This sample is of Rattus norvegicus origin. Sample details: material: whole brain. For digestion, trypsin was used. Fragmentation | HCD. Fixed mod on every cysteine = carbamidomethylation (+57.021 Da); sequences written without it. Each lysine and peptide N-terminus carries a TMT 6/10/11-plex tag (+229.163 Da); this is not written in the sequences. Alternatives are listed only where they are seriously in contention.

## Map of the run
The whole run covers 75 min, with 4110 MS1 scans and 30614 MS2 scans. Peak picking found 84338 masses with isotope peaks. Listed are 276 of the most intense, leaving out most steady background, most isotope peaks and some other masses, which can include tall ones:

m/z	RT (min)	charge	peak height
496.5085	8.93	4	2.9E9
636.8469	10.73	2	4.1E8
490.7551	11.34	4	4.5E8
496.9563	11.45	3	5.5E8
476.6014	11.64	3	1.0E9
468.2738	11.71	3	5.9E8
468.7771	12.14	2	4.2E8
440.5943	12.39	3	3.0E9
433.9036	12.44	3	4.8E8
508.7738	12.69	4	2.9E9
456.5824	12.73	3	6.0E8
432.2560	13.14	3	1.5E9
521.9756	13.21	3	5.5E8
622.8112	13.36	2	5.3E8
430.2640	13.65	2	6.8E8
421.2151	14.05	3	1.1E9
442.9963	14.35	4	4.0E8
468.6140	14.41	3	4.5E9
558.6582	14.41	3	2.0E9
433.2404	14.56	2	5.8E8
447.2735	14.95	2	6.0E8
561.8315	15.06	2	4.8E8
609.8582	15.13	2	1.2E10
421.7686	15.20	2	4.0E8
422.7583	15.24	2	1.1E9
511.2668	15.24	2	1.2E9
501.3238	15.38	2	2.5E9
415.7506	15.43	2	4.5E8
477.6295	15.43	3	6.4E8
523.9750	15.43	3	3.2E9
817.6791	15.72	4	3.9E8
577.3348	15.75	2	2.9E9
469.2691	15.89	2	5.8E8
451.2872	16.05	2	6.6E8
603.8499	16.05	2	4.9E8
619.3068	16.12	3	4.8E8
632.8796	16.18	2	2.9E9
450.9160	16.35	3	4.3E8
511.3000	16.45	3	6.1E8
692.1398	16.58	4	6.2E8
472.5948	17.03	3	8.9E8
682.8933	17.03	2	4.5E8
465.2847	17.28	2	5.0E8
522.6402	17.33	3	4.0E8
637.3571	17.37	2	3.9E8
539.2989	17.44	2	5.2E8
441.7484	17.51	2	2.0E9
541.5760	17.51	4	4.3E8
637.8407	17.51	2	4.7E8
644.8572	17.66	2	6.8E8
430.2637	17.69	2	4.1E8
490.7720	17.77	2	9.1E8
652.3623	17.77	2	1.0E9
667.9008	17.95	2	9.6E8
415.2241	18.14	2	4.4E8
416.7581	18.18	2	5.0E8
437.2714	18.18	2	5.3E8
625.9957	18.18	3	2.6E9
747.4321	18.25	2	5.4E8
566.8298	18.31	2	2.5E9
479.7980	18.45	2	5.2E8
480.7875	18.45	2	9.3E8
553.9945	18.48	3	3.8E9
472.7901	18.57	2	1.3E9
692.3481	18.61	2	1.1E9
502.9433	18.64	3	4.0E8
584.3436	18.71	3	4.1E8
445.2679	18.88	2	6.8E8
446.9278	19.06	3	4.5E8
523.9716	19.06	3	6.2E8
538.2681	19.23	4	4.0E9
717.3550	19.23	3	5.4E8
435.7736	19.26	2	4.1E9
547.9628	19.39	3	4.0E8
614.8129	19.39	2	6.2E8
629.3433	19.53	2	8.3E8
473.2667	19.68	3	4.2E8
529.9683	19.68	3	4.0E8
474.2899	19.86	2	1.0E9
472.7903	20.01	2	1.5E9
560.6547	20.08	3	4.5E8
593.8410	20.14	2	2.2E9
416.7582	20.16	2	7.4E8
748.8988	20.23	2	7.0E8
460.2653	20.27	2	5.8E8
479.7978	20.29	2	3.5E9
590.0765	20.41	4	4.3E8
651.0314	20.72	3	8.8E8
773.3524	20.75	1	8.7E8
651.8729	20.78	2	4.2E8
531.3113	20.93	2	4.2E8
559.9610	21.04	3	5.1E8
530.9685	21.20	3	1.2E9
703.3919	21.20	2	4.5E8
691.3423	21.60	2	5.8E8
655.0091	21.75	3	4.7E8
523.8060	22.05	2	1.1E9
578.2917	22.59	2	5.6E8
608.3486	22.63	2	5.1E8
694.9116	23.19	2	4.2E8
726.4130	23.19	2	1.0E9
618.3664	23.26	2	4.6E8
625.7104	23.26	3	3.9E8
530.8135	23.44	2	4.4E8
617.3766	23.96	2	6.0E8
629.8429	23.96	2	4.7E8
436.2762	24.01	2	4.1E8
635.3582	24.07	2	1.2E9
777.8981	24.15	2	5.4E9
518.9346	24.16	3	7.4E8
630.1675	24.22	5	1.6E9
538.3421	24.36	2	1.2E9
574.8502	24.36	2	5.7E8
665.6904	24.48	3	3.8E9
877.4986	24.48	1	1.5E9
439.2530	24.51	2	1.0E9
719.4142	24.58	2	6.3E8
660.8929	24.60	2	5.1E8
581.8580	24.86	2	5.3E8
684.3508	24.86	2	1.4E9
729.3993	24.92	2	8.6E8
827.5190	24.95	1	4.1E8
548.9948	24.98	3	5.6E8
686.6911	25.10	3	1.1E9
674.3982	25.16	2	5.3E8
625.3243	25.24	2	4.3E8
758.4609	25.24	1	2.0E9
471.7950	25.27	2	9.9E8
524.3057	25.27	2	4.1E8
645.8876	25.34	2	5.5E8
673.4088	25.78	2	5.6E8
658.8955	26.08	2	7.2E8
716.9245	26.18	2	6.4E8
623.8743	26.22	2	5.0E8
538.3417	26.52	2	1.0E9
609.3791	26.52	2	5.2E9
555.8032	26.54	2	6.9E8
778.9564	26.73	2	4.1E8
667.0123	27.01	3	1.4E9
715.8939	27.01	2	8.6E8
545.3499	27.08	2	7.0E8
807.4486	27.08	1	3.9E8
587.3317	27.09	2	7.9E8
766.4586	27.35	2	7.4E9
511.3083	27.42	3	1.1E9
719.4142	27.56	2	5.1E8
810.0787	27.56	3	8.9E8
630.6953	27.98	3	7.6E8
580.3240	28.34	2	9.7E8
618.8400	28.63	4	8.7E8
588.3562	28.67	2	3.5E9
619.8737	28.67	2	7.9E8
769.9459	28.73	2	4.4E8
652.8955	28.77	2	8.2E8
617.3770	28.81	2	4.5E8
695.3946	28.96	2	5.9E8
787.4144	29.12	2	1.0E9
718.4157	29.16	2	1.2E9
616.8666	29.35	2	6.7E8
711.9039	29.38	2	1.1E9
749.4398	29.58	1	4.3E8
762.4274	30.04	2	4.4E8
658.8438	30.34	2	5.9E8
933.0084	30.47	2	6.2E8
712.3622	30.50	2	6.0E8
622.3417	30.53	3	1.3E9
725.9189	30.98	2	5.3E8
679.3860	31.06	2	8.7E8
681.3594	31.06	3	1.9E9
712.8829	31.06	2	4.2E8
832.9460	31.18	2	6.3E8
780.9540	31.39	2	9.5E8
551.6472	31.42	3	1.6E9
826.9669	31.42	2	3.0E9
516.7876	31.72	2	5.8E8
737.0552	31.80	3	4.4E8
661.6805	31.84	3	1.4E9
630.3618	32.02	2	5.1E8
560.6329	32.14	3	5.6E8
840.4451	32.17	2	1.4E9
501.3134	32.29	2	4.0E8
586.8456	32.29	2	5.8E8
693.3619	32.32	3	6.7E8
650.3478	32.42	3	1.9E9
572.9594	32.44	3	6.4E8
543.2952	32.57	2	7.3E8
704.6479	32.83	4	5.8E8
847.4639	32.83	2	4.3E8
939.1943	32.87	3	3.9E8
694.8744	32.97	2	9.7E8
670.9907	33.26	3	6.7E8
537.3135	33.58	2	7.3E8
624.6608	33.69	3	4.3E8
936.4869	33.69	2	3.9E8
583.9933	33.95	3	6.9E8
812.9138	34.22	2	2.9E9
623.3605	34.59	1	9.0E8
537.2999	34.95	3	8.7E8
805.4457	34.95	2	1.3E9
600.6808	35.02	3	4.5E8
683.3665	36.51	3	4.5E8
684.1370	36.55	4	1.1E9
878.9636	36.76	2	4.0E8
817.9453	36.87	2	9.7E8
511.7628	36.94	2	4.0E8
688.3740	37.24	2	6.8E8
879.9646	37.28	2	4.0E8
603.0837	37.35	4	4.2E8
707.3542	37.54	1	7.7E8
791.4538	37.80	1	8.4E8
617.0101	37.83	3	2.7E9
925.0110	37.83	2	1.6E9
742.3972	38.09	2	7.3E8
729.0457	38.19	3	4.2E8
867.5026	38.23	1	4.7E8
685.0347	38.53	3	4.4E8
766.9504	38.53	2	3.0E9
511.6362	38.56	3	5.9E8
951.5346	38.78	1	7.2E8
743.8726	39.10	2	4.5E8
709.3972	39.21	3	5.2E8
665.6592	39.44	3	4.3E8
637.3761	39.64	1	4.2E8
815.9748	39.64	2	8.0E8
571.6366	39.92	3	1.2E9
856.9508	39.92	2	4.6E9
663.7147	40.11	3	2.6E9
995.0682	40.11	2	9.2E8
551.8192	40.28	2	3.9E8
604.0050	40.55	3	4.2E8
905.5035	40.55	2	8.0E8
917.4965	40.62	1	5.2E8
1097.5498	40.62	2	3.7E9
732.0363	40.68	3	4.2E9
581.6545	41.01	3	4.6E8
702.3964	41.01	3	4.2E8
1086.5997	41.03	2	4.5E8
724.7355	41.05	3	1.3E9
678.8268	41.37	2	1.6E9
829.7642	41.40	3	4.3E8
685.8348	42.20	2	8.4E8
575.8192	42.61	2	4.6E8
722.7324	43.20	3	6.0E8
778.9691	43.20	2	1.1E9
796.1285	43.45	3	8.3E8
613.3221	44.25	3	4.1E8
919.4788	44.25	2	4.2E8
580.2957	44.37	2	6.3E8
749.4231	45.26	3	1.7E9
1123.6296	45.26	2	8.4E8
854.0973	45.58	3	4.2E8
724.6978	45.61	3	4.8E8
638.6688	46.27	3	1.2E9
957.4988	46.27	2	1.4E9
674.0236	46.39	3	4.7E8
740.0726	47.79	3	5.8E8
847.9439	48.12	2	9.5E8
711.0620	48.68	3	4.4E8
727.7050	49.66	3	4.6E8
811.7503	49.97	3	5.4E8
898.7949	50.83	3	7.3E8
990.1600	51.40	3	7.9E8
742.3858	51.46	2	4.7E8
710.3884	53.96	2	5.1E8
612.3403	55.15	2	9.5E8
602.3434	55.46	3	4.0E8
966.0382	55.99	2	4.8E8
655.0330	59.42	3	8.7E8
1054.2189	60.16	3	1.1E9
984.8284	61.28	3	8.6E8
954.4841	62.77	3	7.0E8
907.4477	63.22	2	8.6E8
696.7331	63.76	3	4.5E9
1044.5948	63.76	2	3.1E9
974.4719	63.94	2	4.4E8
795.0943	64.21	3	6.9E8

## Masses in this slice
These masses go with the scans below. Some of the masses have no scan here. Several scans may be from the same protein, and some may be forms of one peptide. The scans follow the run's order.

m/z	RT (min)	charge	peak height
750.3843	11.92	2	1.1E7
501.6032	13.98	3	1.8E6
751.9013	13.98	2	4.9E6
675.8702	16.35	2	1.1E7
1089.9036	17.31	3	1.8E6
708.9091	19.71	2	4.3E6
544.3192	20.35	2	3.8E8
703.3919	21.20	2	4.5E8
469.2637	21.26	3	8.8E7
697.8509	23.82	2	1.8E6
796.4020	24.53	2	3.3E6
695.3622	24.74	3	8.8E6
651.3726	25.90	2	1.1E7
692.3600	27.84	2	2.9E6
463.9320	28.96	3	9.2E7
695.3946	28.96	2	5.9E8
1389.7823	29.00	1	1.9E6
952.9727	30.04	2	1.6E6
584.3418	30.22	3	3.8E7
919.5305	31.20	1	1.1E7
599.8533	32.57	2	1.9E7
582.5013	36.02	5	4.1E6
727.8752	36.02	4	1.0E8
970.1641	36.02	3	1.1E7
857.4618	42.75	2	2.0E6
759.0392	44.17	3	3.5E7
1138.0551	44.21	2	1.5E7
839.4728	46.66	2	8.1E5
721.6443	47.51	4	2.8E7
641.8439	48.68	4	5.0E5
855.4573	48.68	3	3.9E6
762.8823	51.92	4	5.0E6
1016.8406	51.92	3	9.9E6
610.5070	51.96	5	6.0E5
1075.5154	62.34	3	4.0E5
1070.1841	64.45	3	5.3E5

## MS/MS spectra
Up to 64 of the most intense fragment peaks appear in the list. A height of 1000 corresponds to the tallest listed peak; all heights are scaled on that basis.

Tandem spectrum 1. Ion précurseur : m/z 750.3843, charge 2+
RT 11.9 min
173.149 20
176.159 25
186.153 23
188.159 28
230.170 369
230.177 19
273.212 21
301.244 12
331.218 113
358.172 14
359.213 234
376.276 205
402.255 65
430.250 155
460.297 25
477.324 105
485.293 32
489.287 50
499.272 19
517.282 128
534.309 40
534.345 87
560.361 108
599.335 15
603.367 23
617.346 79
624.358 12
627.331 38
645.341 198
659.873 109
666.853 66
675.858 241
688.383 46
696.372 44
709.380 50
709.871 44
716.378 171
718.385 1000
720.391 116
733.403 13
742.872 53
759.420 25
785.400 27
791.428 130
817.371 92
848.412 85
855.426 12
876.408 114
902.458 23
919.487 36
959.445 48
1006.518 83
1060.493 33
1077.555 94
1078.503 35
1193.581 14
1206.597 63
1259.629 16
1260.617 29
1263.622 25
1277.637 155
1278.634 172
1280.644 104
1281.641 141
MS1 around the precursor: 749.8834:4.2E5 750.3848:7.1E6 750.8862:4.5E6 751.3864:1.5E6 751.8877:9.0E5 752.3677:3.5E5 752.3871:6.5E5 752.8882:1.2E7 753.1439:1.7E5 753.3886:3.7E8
Fragment annotation: y1 376.276, y2 477.324, y3 624.358, y5 855.426, b1 359.213, b2 430.250, b3 517.282, b4 645.341, b5 716.378, b6 876.408, y2-NH3 460.297, y3-CH4SO 560.361, y4-CH4SO 720.391, y5-CH4SO 791.428, y6-CH4SO 919.487, y7-CH4SO 1006.518, y8-CH4SO 1077.555, b3-H2O 499.272, b4-H2O 627.331, b7-CH4SO 959.445, b8-CH4SO 1060.493, a1 331.218, a2 402.255, a3 489.287, a4 617.346, a5 688.383, a6 848.412, precursor-CH4SO^2 718.385, internal ASQA 358.172, cleaved tag 230.170
Candidate peptides: {"EASQACM[+15.9949]TK": "99%"}
Protein: Ankyrin 1 (Ank1, A0A8I5ZJ94)

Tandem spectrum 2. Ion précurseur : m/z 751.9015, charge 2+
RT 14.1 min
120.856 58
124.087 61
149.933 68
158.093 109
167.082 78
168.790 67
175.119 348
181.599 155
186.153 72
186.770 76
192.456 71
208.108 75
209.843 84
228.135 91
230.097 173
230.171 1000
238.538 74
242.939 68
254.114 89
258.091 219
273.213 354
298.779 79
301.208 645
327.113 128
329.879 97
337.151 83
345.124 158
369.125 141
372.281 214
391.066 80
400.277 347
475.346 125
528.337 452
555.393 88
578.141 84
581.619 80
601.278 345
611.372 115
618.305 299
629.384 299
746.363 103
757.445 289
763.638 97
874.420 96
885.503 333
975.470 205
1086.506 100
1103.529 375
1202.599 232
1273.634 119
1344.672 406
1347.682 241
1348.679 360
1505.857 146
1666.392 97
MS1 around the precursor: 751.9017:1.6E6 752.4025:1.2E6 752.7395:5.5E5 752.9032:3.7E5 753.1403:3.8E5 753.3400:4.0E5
Fragment annotation: y1 175.119, y5 618.305, y6 746.363, y7 874.420, y8 975.470, y9 1103.529, y10 1202.599, b1 301.208, b2 400.277, b3 528.337, b4 629.384, b5 757.445, b6 885.503, y1-NH3 158.093, y5-NH3 601.278, y9-NH3 1086.506, b4-H2O 611.372, a1 273.213, a2 372.281, internal VQ 228.135, internal PC-CO 230.097, internal PC 258.091, internal PCS-H2O 327.113, internal PCS 345.124, cleaved tag 230.171
Candidate peptides: {"AVQTQQPCSVR": "99%"}
Protein: non-specific serine/threonine protein kinase (Wnk2, A0A0G2KAS8)

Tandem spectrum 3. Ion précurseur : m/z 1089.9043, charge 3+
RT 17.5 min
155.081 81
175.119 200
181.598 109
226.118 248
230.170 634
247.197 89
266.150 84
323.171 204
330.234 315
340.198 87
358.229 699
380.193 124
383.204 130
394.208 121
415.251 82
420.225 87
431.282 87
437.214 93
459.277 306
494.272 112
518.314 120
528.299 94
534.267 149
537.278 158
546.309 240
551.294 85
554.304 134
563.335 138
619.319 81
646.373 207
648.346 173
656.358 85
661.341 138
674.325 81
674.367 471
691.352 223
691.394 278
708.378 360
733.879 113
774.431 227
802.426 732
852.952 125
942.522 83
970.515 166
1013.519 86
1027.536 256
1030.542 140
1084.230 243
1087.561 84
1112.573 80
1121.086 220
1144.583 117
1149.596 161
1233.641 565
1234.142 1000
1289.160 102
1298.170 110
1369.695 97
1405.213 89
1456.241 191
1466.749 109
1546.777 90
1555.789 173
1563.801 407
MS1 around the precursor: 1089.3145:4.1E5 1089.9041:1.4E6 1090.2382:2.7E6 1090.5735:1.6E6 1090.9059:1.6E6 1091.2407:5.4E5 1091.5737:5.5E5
Fragment annotation: y1 175.119, y5 554.304, y7 708.378, y10 1030.542, y11 1087.561, y12 1144.583, y14 1369.695, y15 1466.749, y15^2 733.879, y16 1563.801, y22^2 1121.086, y23^2 1149.596, y25^2 1233.641, y28^2 1405.213, b1 358.229, b2 459.277, b3 546.309, b4 674.367, b5 802.426, b7 970.515, b8 1027.536, b14^2 852.952, y3-NH3 383.204, y5-NH3 537.278, y7-NH3 691.352, y10-NH3 1013.519, y16-NH3 1546.777, y22-NH3^2 1112.573, y26-NH3^2 1289.160, b3-H2O 528.299, b4-H2O 656.358, a1 330.234, a2 431.282, a3 518.314, a4 646.373, a5 774.431, a7 942.522, precursor-NH3^3 1084.230, internal GP 155.081, internal QP 226.118, internal PPA 266.150, internal PPQ 323.171, internal PPQG 380.193, internal PPAQ 394.208, internal PPPQ 420.225, internal PPQGG 437.214, internal PPPQGG 534.267, cleaved tag 230.170, y25^2+i 1234.142
Candidate peptides: {"QTSQQPAGPPAQQRPPPQGGPPQPGPGPQR": "99%"}
Protein: Synapsin-1 (Syn1, P09951)

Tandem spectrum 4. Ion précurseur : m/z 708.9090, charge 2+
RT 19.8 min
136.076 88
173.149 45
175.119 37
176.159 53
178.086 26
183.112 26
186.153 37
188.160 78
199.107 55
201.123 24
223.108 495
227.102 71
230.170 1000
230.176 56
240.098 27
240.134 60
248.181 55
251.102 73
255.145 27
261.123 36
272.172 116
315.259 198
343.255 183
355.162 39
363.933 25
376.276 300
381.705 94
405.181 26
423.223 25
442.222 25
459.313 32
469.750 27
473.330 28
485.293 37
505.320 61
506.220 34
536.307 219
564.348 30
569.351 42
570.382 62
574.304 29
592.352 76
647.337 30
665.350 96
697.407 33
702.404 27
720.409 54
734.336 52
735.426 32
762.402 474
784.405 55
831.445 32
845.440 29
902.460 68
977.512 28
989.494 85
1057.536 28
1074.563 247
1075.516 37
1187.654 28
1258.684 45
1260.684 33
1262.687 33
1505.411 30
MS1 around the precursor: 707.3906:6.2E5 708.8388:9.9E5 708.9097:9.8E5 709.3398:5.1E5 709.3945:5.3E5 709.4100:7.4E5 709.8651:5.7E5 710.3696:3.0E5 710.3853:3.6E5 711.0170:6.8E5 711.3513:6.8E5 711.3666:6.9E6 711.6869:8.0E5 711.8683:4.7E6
Fragment annotation: y1 376.276, y2 505.320, y3 592.352, y4 720.409, y6 977.512, y7 1074.563, b1 343.255, b3 569.351, b4 697.407, y4-H2O 702.404, y5-NH3 831.445, y7-NH3 1057.536, a1 315.259, internal PEQ 355.162, cleaved tag 230.170
Candidate peptides: {"LPEQQSEK": "99%"}
Protein: Brefeldin A-inhibited guanine nucleotide-exchange protein 2 (Arfgef2, Q7TSU1)

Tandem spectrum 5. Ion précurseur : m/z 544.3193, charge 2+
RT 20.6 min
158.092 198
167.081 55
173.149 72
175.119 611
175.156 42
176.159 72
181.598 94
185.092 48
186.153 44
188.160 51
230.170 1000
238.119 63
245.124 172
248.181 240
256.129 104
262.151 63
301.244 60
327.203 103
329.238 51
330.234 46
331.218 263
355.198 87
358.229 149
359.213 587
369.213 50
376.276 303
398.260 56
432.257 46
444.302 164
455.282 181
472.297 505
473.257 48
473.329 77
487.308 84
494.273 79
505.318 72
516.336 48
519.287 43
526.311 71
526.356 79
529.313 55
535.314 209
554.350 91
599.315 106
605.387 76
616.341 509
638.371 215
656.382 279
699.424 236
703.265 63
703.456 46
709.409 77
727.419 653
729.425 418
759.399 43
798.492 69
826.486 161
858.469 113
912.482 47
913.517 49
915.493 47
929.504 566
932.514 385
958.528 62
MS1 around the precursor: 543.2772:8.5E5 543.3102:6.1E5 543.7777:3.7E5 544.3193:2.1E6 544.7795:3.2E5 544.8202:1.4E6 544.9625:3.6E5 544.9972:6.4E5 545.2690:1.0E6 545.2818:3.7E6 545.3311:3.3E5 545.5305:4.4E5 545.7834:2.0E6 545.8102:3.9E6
Fragment annotation: y1 175.119, y2 262.151, y4 432.257, y5 519.287, y6 616.341, y7 729.425, b1 359.213, b2 472.297, b4 656.382, b5 727.419, b6 826.486, b7 913.517, y1-NH3 158.092, y2-NH3 245.124, y6-NH3 599.315, b4-H2O 638.371, b5-H2O 709.409, a1 331.218, a2 444.302, a5 699.424, a6 798.492, precursor-H2O^2 535.314, internal PS-H2O 167.081, internal PS 185.092, internal PSA-H2O 238.119, internal PSA 256.129, internal PSAV 355.198, internal LPSA 369.213, cleaved tag 230.170
Candidate peptides: {"ELPSAVSR": "99%"}
Protein: Dynamin-1-like protein (Dnm1l, O35303)

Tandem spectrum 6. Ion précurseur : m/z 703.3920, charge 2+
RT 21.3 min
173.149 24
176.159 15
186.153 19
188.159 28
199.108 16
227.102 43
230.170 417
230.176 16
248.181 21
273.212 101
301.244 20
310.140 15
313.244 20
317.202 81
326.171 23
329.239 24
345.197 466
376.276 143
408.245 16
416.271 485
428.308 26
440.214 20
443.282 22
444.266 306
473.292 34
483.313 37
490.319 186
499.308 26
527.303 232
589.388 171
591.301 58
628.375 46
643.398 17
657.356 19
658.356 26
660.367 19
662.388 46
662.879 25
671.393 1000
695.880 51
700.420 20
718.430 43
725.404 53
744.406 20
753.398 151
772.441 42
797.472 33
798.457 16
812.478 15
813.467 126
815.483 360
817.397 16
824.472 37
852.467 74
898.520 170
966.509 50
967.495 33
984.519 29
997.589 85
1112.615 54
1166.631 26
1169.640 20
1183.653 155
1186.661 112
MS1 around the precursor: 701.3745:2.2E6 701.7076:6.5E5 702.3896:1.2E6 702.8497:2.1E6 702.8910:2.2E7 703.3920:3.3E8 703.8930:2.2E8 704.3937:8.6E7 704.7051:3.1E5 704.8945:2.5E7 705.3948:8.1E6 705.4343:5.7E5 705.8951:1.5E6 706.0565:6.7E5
Fragment annotation: y1 376.276, y2 490.319, y3 589.388, y4 718.430, y5 815.483, y5^2 408.245, b1 345.197, b2 444.266, b3 591.301, b5 817.397, y2-NH3 473.292, y4-H2O 700.420, y5-H2O 797.472, y5-NH3 798.457, y6-CH4SO 898.520, y7-CH4SO 997.589, b3-CH4SO 527.303, b5-CH4SO 753.398, b6-CH4SO 852.467, b7-CH4SO 966.509, a1 317.202, a2 416.271, precursor-CH4SO^2 671.393, internal PEV 326.171, internal PEVN 440.214, cleaved tag 230.170
Candidate peptides: {"DVM[+15.9949]PEVNK": "99%"}
Protein: Glucose-6-phosphate isomerase (Gpi, Q6P6V0)

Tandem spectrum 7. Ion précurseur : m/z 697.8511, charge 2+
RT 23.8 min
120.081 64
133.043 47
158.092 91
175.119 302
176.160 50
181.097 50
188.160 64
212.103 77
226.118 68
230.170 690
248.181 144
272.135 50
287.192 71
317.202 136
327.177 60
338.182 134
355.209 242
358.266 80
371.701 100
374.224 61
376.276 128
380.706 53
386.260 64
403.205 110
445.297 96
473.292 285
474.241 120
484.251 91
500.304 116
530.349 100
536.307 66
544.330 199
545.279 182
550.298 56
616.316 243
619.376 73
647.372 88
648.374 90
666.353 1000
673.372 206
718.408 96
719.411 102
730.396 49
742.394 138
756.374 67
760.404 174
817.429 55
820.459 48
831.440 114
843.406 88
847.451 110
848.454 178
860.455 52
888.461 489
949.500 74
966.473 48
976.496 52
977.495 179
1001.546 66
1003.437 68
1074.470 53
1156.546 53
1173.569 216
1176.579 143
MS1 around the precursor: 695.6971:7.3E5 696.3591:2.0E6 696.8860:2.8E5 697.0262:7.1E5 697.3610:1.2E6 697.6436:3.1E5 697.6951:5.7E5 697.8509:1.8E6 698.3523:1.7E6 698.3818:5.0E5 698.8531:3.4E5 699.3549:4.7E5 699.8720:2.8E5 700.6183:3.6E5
Fragment annotation: y1 175.119, b1 287.192, b2 386.260, b3 500.304, b4 647.372, b5 718.408, b6 847.451, b7 976.496, y1-NH3 158.092, y3-CH4SO 355.209, y4-CH4SO 484.251, a2 358.266, a4 619.376, immonium F 120.081, cleaved tag 230.170
Candidate peptides: {"GVNFAEEPM[+15.9949]R": "90%"}
Protein: cAMP-dependent protein kinase type II-beta regulatory subunit (Prkar2b, P12369)

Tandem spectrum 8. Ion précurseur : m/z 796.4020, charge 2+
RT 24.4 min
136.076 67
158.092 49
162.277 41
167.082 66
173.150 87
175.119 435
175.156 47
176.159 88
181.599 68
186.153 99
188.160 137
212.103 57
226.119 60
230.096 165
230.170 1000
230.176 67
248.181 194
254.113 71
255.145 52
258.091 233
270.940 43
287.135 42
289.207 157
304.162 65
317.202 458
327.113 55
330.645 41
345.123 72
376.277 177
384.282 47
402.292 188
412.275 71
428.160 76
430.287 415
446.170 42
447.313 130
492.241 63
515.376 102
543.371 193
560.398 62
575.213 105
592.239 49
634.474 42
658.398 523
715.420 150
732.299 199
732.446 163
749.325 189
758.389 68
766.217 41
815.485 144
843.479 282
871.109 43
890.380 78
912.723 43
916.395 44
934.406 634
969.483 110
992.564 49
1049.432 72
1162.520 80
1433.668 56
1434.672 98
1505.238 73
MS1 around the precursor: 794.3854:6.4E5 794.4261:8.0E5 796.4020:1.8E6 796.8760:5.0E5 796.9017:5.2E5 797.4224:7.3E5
Fragment annotation: y1 175.119, y2 304.162, y4 492.241, y6 749.325, y8 934.406, y9 1049.432, y10 1162.520, b1 317.202, b2 430.287, b3 543.371, b4 658.398, b5 715.420, b6 843.479, y1-NH3 158.092, y2-NH3 287.135, y6-NH3 732.299, y8-H2O 916.395, b2-H2O 412.275, a1 289.207, a2 402.292, a3 515.376, a6 815.485, internal QP 226.119, internal PC-CO 230.096, internal PC 258.091, internal PCS-H2O 327.113, internal PCS 345.123, internal PCST 446.170, internal PCSTE 575.213, cleaved tag 230.170
Candidate peptides: {"SLLDGQPCSTER": "99%"}
Protein: tRNA (guanine(37)-N1)-methyltransferase (Trmt5, A6HC55)

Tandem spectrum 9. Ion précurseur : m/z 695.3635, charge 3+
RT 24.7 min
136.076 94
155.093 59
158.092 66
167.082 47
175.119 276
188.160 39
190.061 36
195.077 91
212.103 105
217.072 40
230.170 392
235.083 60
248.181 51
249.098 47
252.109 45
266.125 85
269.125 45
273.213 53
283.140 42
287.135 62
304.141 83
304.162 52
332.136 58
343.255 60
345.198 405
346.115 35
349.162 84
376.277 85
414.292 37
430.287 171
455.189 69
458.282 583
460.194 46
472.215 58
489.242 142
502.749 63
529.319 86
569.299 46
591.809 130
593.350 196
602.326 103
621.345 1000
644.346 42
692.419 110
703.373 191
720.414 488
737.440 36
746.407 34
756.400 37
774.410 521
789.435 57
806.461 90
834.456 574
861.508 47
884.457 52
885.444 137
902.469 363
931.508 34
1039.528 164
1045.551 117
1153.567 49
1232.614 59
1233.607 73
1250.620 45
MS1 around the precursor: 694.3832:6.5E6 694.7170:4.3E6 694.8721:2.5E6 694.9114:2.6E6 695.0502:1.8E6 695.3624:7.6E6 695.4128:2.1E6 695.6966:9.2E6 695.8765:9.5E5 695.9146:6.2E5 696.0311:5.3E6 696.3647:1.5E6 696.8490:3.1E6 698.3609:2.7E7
Fragment annotation: y1 175.119, y2 304.162, y4 489.242, y5 602.326, y6 703.373, y7 774.410, y8 902.469, y9 1039.528, y10 1153.567, y11 1250.620, b1 345.198, b2 458.282, b3 621.345, b4 720.414, b5 834.456, b6 931.508, b7 1045.551, b8^2 591.809, y1-NH3 158.092, y2-NH3 287.135, y4-NH3 472.215, y7-H2O 756.400, y8-H2O 884.457, y8-NH3 885.444, y11-H2O 1232.614, y11-NH3 1233.607, a2 430.287, a3 593.350, a4 692.419, a5 806.461, internal NP 212.103, internal NH 252.109, internal HQ 266.125, internal PNH 349.162, immonium Y 136.076, cleaved tag 230.170
Candidate peptides: {"DLYVNPNHQATLGQER": "99%"}
Protein: Brefeldin A-inhibited guanine nucleotide-exchange protein 2 (Arfgef2, Q7TSU1)

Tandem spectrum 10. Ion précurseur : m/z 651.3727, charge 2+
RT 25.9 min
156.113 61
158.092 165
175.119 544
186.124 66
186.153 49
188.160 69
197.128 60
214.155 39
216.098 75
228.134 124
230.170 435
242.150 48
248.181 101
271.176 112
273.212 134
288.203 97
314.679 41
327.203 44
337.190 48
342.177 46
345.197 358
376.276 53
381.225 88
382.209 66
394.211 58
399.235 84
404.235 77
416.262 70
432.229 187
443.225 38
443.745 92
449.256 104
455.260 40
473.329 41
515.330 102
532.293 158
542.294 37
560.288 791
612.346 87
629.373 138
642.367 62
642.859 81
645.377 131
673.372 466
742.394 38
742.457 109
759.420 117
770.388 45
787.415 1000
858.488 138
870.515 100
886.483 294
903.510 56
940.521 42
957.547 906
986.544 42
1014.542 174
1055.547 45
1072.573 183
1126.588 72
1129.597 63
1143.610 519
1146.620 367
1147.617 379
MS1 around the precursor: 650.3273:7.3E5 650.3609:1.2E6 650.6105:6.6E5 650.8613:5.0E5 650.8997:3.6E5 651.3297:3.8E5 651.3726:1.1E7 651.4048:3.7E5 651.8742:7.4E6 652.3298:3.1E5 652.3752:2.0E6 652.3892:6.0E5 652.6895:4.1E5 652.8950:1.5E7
Fragment annotation: y1 175.119, y2 288.203, y3 416.262, y4 515.330, y5 629.373, y6 742.457, y7 870.515, y8 957.547, b1 345.197, b2 432.229, b3 560.288, b4 673.372, b5 787.415, b6 886.483, b7 1014.542, y1-NH3 158.092, y2-NH3 271.176, y3-NH3 399.235, y5-NH3 612.346, y8-NH3 940.521, b5-NH3 770.388, a2 404.235, a3 532.293, a4 645.377, a5 759.420, a6 858.488, a7 986.544, precursor-H2O^2 642.367, precursor-NH3^2 642.859, internal QL-CO 214.155, internal SQ 216.098, internal LN 228.134, internal QL 242.150, internal LNV 327.203, internal NVQ 342.177, internal SQLN 443.225, internal QLNV 455.260, cleaved tag 230.170
Candidate peptides: {"DSQLNVQLR": "99%"}
Protein: DENN domain containing 5B (Dennd5b, A0A8I5ZYN4)

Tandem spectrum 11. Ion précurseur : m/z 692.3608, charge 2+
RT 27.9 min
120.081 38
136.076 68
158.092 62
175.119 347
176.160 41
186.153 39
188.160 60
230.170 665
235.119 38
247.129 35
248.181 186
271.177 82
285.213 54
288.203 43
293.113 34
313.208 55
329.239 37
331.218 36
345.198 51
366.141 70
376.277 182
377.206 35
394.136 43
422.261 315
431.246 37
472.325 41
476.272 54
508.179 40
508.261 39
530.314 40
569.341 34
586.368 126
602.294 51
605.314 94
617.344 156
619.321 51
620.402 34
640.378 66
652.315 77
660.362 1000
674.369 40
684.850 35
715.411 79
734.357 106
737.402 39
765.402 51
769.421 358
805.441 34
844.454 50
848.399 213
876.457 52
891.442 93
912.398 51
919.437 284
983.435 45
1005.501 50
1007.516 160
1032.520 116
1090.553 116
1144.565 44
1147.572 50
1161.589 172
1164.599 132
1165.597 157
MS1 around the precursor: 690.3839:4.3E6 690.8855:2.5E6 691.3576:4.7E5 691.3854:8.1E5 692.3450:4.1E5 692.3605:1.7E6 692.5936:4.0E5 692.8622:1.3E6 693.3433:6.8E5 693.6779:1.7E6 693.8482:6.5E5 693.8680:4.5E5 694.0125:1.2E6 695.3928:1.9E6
Fragment annotation: y1 175.119, y2 288.203, y4 472.325, y5 586.368, y6 715.411, y7 844.454, y8 1007.516, b1 377.206, b5 912.398, b6 983.435, y1-NH3 158.092, y2-NH3 271.177, y5-NH3 569.341, b2-CH4SO 476.272, b3-CH4SO 605.314, b4-CH4SO 734.357, b5-CH4SO 848.399, b6-CH4SO 919.437, b7-CH4SO 1032.520, precursor-CH4SO^2 660.362, immonium Y 136.076, cleaved tag 230.170
Candidate peptides: {"M[+15.9949]YEENALLR": "99%"}
Protein: DENN domain containing 5B (Dennd5b, A0A8I5ZYN4)

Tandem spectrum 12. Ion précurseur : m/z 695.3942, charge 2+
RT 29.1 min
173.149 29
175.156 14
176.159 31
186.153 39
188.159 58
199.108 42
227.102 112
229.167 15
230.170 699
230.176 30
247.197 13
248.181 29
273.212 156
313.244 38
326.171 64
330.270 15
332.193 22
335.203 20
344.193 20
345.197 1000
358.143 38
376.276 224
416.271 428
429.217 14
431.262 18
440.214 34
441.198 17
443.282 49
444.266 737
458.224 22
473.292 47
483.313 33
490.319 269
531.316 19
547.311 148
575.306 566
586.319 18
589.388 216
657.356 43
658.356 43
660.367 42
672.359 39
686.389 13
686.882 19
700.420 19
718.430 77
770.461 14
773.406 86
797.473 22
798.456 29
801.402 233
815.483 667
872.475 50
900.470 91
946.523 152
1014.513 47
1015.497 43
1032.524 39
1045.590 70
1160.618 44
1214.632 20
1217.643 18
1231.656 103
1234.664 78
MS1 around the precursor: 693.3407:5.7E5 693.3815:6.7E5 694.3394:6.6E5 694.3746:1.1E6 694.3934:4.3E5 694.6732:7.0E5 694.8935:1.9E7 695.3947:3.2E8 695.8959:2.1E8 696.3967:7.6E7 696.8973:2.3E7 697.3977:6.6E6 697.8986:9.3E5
Against scan 6, the neutral mass is about 16.00 Da lighter. The peaks in common include scan 6's b1, b2, y1, y2, y3, y4 and y5. Shifted by that mass: that scan's b3 to 575.306, b5 to 801.402.
Fragment annotation: y1 376.276, y2 490.319, y3 589.388, y4 718.430, y5 815.483, y6 946.523, y7 1045.590, b1 345.197, b2 444.266, b3 575.306, b4 672.359, b5 801.402, b6 900.470, b7 1014.513, y2-NH3 473.292, y4-H2O 700.420, y5-H2O 797.473, y5-NH3 798.456, a2 416.271, a3 547.311, a5 773.406, a6 872.475, precursor-H2O^2 686.389, precursor-NH3^2 686.882, internal PE-CO 199.108, internal PE 227.102, internal PEV 326.171, internal MPE 358.143, internal PEVN 440.214, cleaved tag 230.170
Candidate peptides: {"DVMPEVNK": "99%"}
Protein: Glucose-6-phosphate isomerase (Gpi, Q6P6V0)

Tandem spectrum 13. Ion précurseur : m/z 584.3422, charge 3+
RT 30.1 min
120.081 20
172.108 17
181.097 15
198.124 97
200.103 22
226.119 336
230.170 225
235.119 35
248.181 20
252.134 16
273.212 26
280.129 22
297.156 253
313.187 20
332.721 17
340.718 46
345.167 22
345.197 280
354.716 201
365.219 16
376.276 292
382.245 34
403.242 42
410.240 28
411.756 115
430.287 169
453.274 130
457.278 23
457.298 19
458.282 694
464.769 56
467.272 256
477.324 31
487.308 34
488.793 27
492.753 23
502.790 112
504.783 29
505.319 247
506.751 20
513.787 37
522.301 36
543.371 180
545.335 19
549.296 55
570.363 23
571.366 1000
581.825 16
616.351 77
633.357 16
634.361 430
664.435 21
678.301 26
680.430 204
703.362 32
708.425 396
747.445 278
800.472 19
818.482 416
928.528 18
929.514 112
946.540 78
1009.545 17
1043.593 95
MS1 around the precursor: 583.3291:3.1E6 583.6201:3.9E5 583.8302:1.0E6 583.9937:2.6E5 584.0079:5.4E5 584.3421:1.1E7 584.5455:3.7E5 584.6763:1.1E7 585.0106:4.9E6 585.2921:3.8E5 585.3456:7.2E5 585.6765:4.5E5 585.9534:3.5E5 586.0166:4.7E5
Fragment annotation: y1 376.276, y2 505.319, y3 634.361, y4 747.445, y5 818.482, y6 946.540, y7 1043.593, y7^2 522.301, b1 345.197, b2 458.282, b3 571.366, b4 708.425, b4^2 354.716, b5^2 403.242, b6^2 467.272, b7^2 502.790, y2-H2O 487.308, y3-H2O 616.351, y4-H2O^2 365.219, y5-H2O 800.472, y6-H2O 928.528, y6-NH3 929.514, y6-H2O^2 464.769, y7-NH3^2 513.787, y8-H2O^2 581.825, a2 430.287, a3 543.371, a4 680.430, internal QA-CO 172.108, internal PQ-CO 198.124, internal QA 200.103, internal PQ 226.119, internal HP 235.119, internal PQA 297.156, internal QAI 313.187, internal PQAI 410.240, cleaved tag 230.170
Candidate peptides: {"DLIHPQAIEEK": "99%"}
Protein: Arginyl-tRNA--protein transferase 1 (Ate1, A0A8I6AL43)

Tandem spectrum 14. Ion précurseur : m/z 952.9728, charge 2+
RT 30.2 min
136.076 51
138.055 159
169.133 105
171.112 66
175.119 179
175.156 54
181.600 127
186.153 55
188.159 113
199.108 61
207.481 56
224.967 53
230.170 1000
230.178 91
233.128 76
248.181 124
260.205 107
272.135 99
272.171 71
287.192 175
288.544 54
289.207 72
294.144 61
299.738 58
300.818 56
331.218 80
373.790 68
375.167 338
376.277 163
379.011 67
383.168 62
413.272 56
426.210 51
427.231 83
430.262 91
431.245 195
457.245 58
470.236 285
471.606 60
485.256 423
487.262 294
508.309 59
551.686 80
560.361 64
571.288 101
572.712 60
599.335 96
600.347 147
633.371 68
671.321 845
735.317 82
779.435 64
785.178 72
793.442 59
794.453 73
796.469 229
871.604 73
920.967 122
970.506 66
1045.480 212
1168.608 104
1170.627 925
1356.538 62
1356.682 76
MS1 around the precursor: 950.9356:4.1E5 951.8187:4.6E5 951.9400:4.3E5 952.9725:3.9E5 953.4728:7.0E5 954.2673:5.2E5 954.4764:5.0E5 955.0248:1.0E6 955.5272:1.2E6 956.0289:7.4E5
Fragment annotation: y1 175.119, y4 487.262, y5 600.347, y7 796.469, y10 1170.627, y12 1356.682, b1 287.192, b5 735.317, y2-NH3 272.135, y4-NH3 470.236, y7-NH3 779.435, b3-CH4SO 485.256, b5-CH4SO 671.321, b8-CH4SO 1045.480, precursor-CH4SO^2 920.967, internal PYN 375.167, internal PVLPT 508.309, internal PYNPV 571.288, immonium Y 136.076, cleaved tag 230.170
Candidate peptides: {"GM[+15.9949]DADPYNPVLPTNR": "99%"}
Protein: RNA polymerase II-associated protein 3 (Rpap3, Q68FQ7)

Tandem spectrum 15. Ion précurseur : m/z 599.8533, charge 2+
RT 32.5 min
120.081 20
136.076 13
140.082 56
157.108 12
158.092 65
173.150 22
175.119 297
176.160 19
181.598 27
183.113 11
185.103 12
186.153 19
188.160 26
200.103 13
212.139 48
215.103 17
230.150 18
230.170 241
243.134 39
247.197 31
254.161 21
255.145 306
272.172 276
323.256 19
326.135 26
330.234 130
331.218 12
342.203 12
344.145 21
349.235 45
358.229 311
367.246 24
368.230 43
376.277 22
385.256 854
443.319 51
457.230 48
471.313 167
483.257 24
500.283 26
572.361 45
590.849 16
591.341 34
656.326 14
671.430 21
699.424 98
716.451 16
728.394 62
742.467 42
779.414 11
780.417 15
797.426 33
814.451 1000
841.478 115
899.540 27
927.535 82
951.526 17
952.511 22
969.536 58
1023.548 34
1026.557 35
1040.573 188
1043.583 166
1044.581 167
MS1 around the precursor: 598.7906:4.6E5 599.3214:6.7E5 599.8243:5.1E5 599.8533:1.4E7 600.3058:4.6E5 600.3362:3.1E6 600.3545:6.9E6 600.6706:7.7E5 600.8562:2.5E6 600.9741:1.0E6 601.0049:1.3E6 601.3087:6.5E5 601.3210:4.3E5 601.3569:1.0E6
Fragment annotation: y1 175.119, y2 272.172, y3 385.256, y4 500.283, y6 728.394, y7 841.478, b1 358.229, b2 471.313, b4 699.424, b5 814.451, b6 927.535, y1-H2O 157.108, y1-NH3 158.092, y2-H2O 254.161, y2-NH3 255.145, y3-H2O 367.246, y3-NH3 368.230, y4-NH3 483.257, b5-NH3 797.426, a1 330.234, a2 443.319, a3 572.361, a4 671.430, a6 899.540, precursor-H2O^2 590.849, precursor-NH3^2 591.341, internal VD 215.103, internal IE 243.134, internal EVD-H2O 326.135, internal IEV 342.203, internal EVD 344.145, internal IEVD 457.230, cleaved tag 230.170
Candidate peptides: {"QIEVDIPR": "99%"}
Protein: TBC1 domain containing kinase (Tbck, A0ABK0M685)

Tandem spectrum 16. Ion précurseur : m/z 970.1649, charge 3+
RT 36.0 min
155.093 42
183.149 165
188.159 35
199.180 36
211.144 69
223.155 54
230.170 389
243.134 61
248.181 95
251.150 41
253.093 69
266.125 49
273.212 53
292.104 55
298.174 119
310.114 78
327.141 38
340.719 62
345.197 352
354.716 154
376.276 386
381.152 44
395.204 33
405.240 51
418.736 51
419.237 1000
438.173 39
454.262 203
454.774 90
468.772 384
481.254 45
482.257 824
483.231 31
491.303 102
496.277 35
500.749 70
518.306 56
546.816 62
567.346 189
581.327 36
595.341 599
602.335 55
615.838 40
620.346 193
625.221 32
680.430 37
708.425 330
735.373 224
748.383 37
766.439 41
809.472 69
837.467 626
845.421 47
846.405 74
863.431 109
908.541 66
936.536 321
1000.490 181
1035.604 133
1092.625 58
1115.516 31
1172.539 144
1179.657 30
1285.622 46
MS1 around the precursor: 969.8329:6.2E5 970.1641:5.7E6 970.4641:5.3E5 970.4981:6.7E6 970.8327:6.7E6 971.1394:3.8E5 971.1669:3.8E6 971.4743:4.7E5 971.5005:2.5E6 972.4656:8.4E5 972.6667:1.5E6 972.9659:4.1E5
Fragment annotation: y1 376.276, y2 491.303, y3 620.346, y4 735.373, y5 863.431, y6 1000.490, y6^2 500.749, y7 1115.516, y8 1172.539, y9 1285.622, y11^2 748.383, b1 345.197, b2 482.257, b3 595.341, b3^2 298.174, b4 708.425, b4^2 354.716, b5 837.467, b5^2 419.237, b6 936.536, b6^2 468.772, b7 1035.604, b7^2 518.306, b8 1092.625, b8^2 546.816, b9 1179.657, y3-H2O 602.335, y5-H2O 845.421, y5-NH3 846.405, b9-H2O^2 581.327, a2 454.262, a3 567.346, a4 680.430, a5 809.472, a6 908.541, internal PL-CO 183.149, internal PL 211.144, internal HI-CO 223.155, internal IE 243.134, internal HI 251.150, internal DH 253.093, internal HQ 266.125, internal GDH 310.114, internal DHQ 381.152, internal GDHQ 438.173, internal PLIGD 496.277, cleaved tag 230.170
Candidate peptides: {"DHIIEVVGSSM[+15.9949]PLIGDHQDEDK": "99%"}
Protein: Synapsin-1 (Syn1, P09951)

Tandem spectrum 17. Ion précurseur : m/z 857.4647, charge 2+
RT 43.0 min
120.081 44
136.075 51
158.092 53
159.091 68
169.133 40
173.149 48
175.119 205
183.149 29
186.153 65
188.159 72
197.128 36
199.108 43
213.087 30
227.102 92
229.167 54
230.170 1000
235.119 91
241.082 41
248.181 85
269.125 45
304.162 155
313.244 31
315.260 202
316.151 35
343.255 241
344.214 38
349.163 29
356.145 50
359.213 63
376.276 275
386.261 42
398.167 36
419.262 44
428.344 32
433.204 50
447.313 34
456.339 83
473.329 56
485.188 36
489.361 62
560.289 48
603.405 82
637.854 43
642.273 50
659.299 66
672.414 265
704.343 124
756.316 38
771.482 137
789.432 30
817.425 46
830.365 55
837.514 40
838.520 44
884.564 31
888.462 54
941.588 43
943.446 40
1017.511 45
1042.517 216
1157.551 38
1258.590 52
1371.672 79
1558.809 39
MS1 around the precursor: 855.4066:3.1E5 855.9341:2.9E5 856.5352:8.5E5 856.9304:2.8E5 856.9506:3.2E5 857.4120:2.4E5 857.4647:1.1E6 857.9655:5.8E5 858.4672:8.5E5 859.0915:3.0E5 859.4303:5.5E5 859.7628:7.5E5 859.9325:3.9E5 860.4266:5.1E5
Fragment annotation: y1 175.119, y2 304.162, y3 433.204, y5 659.299, y7 830.365, y8 943.446, y9 1042.517, y10 1157.551, y11 1258.590, y12 1371.672, b1 343.255, b2 456.339, b4 672.414, b5 771.482, b6 884.564, b7 941.588, y1-NH3 158.092, y5-NH3 642.273, y6-NH3 756.316, a1 315.260, a2 428.344, internal GNP 269.125, internal TDV 316.151, internal PEE 356.145, internal GNPE 398.167, internal PEEE 485.188, cleaved tag 230.170
Candidate peptides: {"IITDVIGNPEEER": "99%"}
Protein: SWI/SNF-related matrix-associated actin-dependent regulator of chromatin subfamily D member 2 (Smarcd2, O54772)

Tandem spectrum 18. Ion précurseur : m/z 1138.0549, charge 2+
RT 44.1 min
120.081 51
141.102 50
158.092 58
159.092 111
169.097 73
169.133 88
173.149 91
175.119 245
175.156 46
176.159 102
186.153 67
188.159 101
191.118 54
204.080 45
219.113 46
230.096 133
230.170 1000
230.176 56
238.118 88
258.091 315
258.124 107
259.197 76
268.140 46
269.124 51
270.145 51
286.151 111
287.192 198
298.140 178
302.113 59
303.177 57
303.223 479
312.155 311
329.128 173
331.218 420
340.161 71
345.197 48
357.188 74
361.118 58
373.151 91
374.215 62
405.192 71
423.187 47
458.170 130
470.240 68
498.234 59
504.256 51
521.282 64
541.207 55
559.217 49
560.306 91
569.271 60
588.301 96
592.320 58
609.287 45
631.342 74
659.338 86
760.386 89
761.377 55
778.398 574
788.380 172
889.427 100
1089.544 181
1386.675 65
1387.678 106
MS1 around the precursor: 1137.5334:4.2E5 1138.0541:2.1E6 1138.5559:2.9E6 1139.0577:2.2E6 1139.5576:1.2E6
Fragment annotation: y1 175.119, y2 303.177, y3 374.215, y4 521.282, y5 592.320, y6 778.398, y9 1089.544, y12 1386.675, b1 331.218, b3 588.301, b4 659.338, b5 788.380, b6 889.427, y1-NH3 158.092, y2-NH3 286.151, y3-NH3 357.188, y4-NH3 504.256, y6-NH3 761.377, a1 303.223, a3 560.306, a4 631.342, a5 760.386, internal PA-CO 141.102, internal PA 169.097, internal AF-CO 191.118, internal AF 219.113, internal PC-CO 230.096, internal PC 258.091, internal WA 258.124, internal TPA 270.145, internal PAE 298.140, internal DW 302.113, internal PVD 312.155, internal PCA 329.128, internal CAE 361.118, internal DWA 373.151, internal WAF 405.192, internal PCAE 458.170, internal PVDW 498.234, internal PCAET 559.217, internal PVDWA 569.271, internal PAEPVD 609.287, immonium F 120.081, immonium W 159.092, cleaved tag 230.170, y12+i 1387.678
Candidate peptides: {"TPCAETPAEPVDWAFAQR": "99%"}
Protein: Kinesin-like protein KIF1A (Kif1a, F1M4A4)

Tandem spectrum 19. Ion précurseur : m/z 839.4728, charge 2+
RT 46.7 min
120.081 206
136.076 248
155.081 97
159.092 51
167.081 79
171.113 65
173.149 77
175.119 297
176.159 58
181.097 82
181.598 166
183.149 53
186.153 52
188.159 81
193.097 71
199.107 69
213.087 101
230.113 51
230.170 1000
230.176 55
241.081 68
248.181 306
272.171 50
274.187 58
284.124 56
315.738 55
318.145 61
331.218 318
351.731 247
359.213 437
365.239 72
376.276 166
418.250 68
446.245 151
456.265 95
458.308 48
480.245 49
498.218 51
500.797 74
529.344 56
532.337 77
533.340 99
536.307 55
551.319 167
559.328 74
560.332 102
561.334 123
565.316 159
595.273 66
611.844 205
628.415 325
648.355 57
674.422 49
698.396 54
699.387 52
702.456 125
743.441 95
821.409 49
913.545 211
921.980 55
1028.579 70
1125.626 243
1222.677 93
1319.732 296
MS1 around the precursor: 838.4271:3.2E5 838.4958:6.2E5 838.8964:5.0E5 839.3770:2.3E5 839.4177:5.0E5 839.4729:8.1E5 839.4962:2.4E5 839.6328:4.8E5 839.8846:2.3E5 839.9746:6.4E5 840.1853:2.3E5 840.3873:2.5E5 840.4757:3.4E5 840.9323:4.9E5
Fragment annotation: y1 175.119, y4 458.308, y5 529.344, y6 628.415, y7 743.441, y9 913.545, y10 1028.579, y11 1125.626, y12 1222.677, y12^2 611.844, y13 1319.732, b1 359.213, b2 456.265, a1 331.218, internal PDA 284.124, internal PPDAV 480.245, internal PDAVD 498.218, internal PPDAVD 595.273, cleaved tag 230.170
Candidate peptides: {"EPPPDAVDVAGLLR": "99%"}
Protein: Malonyl-CoA-acyl carrier protein transacylase (Mcat, D3ZPF2)

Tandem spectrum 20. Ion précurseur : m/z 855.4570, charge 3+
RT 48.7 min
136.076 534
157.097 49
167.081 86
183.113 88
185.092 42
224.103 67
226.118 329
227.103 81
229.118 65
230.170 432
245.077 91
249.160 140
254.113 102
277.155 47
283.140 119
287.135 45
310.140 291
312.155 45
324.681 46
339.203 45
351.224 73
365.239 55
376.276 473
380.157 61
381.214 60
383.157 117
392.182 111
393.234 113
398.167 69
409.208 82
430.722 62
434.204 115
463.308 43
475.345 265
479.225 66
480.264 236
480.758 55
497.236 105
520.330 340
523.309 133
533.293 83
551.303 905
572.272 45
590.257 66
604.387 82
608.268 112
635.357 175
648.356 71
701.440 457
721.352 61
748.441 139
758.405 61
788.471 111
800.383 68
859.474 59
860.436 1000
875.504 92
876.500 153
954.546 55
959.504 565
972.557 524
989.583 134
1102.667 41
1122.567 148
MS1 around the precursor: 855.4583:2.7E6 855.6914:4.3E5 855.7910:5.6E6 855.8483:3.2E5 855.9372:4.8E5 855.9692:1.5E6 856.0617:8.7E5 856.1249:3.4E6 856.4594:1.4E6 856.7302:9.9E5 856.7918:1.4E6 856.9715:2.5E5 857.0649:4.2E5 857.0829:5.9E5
Fragment annotation: y1 376.276, y2 475.345, y3 604.387, y4 701.440, y4^2 351.224, y5 788.471, y6 875.504, y7 972.557, b1 393.234, b2 480.264, b3 551.303, b4 648.356, b6 860.436, b7 959.504, b8 1122.567, y7-H2O 954.546, b3-H2O 533.293, a1 365.239, a3 523.309, internal PS-CO 157.097, internal PS-H2O 167.081, internal PS 185.092, internal PE 227.103, internal LD 229.118, internal DE 245.077, internal YL-CO 249.160, internal YL 277.155, internal PPD 310.140, internal PDV 312.155, internal YLD 392.182, internal PPDV 409.208, internal PPDVY 572.272, immonium Y 136.076, cleaved tag 230.170
Candidate peptides: {"YSAPPDVYLDEIPSSPEVK": "99%"}
Protein: non-specific serine/threonine protein kinase (Wnk2, A0A0G2KAS8)

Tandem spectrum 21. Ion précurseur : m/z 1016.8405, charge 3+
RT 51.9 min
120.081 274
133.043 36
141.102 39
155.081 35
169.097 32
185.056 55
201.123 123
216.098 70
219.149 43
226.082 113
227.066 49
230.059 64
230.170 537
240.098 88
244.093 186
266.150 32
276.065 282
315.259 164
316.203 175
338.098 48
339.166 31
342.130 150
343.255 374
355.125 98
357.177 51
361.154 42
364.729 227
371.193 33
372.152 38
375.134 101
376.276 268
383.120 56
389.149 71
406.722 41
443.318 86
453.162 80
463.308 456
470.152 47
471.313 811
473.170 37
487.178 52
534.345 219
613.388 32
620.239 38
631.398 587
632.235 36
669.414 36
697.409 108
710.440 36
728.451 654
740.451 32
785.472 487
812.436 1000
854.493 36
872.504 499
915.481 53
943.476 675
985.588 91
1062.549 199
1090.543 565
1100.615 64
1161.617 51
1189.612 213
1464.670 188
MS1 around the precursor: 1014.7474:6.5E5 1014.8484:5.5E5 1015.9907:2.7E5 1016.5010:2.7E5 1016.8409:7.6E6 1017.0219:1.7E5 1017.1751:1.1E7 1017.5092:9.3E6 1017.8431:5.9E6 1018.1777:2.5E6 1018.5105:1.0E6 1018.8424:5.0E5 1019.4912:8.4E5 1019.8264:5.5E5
Fragment annotation: y1 376.276, y2 463.308, y3 534.345, y4 631.398, y4^2 316.203, y5 728.451, y5^2 364.729, y6 785.472, y7 872.504, y8 985.588, y9 1100.615, b1 343.255, b2 471.313, b4 697.409, b5 812.436, b6 943.476, b7 1090.543, b8 1189.612, b10 1464.670, y4-H2O 613.388, y5-H2O 710.440, y7-H2O 854.493, a1 315.259, a2 443.318, a4 669.414, a6 915.481, a7 1062.549, a8 1161.617, internal PA-CO 141.102, internal GP 155.081, internal PA 169.097, internal IS 201.123, internal NE-CO 216.098, internal NE-H2O 226.082, internal NE 244.093, internal PPA 266.150, internal CD 276.065, internal SGPP 339.166, internal PED 342.130, internal INE 357.177, internal NEQ 372.152, internal VCD 375.134, internal CDI 389.149, internal PEDM 473.170, internal NEQD 487.178, internal PEDMF 620.239, immonium F 120.081, immonium C(cam) 133.043, cleaved tag 230.170
Candidate peptides: {"IQPEDMFVCDINEQDISGPPASK": "99%"}
Protein: Methylthioribulose-1-phosphate dehydratase (Apip, D3ZUI1)

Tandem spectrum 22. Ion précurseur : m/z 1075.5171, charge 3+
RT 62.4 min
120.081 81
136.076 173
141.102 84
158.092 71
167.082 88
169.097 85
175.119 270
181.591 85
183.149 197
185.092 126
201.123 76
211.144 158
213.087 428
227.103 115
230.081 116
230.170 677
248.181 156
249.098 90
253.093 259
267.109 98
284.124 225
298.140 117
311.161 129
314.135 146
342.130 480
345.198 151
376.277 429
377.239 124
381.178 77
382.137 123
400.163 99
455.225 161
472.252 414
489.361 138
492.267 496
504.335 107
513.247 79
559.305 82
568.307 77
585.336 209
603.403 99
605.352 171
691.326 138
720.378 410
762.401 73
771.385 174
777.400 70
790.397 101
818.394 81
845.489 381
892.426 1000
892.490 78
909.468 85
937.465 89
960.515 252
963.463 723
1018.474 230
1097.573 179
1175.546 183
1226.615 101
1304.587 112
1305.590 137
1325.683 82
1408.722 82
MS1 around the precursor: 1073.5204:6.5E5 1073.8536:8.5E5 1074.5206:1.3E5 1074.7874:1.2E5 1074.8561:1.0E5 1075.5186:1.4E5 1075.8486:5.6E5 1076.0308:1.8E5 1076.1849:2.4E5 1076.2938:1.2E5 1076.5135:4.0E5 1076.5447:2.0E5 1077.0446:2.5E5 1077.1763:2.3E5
Fragment annotation: y1 175.119, y4 472.252, y5 585.336, y7 845.489, y8 960.515, y9 1097.573, y10 1226.615, y11 1325.683, y13^2 818.394, b1 377.239, b2 492.267, b3 605.352, b4 720.378, b5 777.400, b6 892.426, b7 963.463, b9 1175.546, b10 1304.587, y1-NH3 158.092, y4-NH3 455.225, y5-NH3 568.307, y12-CH4SO 1408.722, internal AP-CO 141.102, internal AP 169.097, internal LP-CO 183.149, internal PD-CO 185.092, internal LP 211.144, internal PD 213.087, internal EH-H2O 249.098, internal HD 253.093, internal EH 267.109, internal DAP 284.124, internal PAE 298.140, internal PDE 342.130, internal EHD 382.137, internal HDF 400.163, internal HDFI 513.247, immonium F 120.081, immonium Y 136.076, cleaved tag 230.170, b10+i 1305.590
Candidate peptides: {"FDLDGDAPDEIATYM[+15.9949]VEHDFILPAER": "99%"}
Protein: non-specific serine/threonine protein kinase (Wnk2, A0A0G2KAS8)

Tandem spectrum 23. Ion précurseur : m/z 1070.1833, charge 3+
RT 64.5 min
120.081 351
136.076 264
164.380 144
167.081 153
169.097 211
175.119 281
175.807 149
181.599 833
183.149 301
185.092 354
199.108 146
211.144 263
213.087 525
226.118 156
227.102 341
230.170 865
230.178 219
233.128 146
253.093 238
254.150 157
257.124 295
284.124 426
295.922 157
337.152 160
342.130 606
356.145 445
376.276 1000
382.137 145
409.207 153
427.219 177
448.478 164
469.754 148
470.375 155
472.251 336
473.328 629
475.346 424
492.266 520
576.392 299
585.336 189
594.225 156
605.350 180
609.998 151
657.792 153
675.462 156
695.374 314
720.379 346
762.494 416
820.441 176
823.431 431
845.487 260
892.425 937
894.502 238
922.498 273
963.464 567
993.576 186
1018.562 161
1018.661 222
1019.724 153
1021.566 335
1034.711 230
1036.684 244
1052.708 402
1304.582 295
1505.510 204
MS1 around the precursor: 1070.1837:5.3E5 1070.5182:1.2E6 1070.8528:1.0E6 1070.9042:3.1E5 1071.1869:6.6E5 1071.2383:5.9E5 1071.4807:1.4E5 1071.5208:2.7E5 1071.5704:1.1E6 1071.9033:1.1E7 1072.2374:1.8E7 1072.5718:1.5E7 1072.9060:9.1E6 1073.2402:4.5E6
Against scan 22, this peptide measures about 16.00 Da lighter. Shared peaks include scan 22's b4, b6, b7, b10, y1, y4, y5 and y7.
Fragment annotation: y1 175.119, y4 472.251, y5 585.336, y7 845.487, b2 492.266, b3 605.350, b4 720.379, b6 892.425, b7 963.464, b10 1304.582, internal DAP 284.124, internal PDE 342.130, internal EHD 382.137, immonium F 120.081, immonium Y 136.076, cleaved tag 230.170
Candidate peptides: {"FDLDGDAPDEIATYMVEHDFILPAER": "90%"}
Protein: non-specific serine/threonine protein kinase (Wnk2, A0A0G2KAS8)

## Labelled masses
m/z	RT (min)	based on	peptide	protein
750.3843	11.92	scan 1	EASQACM[+15.9949]TK	Ank1
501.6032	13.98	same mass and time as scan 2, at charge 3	AVQTQQPCSVR	Wnk2
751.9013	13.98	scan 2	AVQTQQPCSVR	Wnk2
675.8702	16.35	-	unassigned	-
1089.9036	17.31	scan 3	QTSQQPAGPPAQQRPPPQGGPPQPGPGPQR	Syn1
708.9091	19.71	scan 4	LPEQQSEK	Arfgef2
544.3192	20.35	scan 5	ELPSAVSR	Dnm1l
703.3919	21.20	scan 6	DVM[+15.9949]PEVNK	Gpi
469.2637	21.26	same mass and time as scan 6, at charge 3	DVM[+15.9949]PEVNK	Gpi
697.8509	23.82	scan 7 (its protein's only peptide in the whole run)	GVNFAEEPM[+15.9949]R	Prkar2b (rests on one peptide)
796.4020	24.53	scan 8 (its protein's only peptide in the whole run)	SLLDGQPCSTER	Trmt5 (rests on one peptide)
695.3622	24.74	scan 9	DLYVNPNHQATLGQER	Arfgef2
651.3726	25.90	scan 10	DSQLNVQLR	Dennd5b
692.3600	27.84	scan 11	M[+15.9949]YEENALLR	Dennd5b
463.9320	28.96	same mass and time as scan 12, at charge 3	DVMPEVNK	Gpi
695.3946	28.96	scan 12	DVMPEVNK	Gpi
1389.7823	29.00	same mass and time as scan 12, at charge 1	DVMPEVNK	Gpi
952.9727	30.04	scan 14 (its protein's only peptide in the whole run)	GM[+15.9949]DADPYNPVLPTNR	Rpap3 (rests on one peptide)
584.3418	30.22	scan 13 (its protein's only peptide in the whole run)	DLIHPQAIEEK	Ate1 (rests on one peptide)
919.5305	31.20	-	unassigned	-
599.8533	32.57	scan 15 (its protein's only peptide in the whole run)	QIEVDIPR	Tbck (rests on one peptide)
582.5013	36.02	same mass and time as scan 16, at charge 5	DHIIEVVGSSM[+15.9949]PLIGDHQDEDK	Syn1
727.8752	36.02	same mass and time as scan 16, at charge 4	DHIIEVVGSSM[+15.9949]PLIGDHQDEDK	Syn1
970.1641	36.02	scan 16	DHIIEVVGSSM[+15.9949]PLIGDHQDEDK	Syn1
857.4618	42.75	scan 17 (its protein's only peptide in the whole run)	IITDVIGNPEEER	Smarcd2 (rests on one peptide)
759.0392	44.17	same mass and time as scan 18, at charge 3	TPCAETPAEPVDWAFAQR	Kif1a
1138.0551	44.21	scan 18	TPCAETPAEPVDWAFAQR	Kif1a
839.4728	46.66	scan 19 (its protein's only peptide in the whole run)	EPPPDAVDVAGLLR	Mcat (rests on one peptide)
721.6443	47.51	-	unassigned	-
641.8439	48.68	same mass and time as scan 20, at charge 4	YSAPPDVYLDEIPSSPEVK	Wnk2
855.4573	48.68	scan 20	YSAPPDVYLDEIPSSPEVK	Wnk2
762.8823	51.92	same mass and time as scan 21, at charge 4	IQPEDMFVCDINEQDISGPPASK	Apip
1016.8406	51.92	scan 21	IQPEDMFVCDINEQDISGPPASK	Apip
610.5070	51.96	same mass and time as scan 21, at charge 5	IQPEDMFVCDINEQDISGPPASK	Apip
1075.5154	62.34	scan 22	FDLDGDAPDEIATYM[+15.9949]VEHDFILPAER	Wnk2
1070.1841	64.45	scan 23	FDLDGDAPDEIATYMVEHDFILPAER	Wnk2

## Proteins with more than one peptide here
- Scans 2, 20, 22 and 23: 3 peptides of non-specific serine/threonine protein kinase (Wnk2, A0A0G2KAS8). These scans cover residues 1170-1195, 1716-1734 and 1949-1959 of its 2153 residues.
- Scans 3 and 16: 2 peptides of Synapsin-1 (Syn1, P09951). These scans cover residues 382-403 and 445-474 of its 704 residues.
- Scans 4 and 9: 2 peptides of Brefeldin A-inhibited guanine nucleotide-exchange protein 2 (Arfgef2, Q7TSU1). These scans cover residues 587-602 and 1394-1401 of its 1791 residues.
- Scans 10 and 11: 2 peptides of DENN domain containing 5B (Dennd5b, A0A8I5ZYN4). These scans cover residues 495-503 and 1271-1279 of its 1311 residues.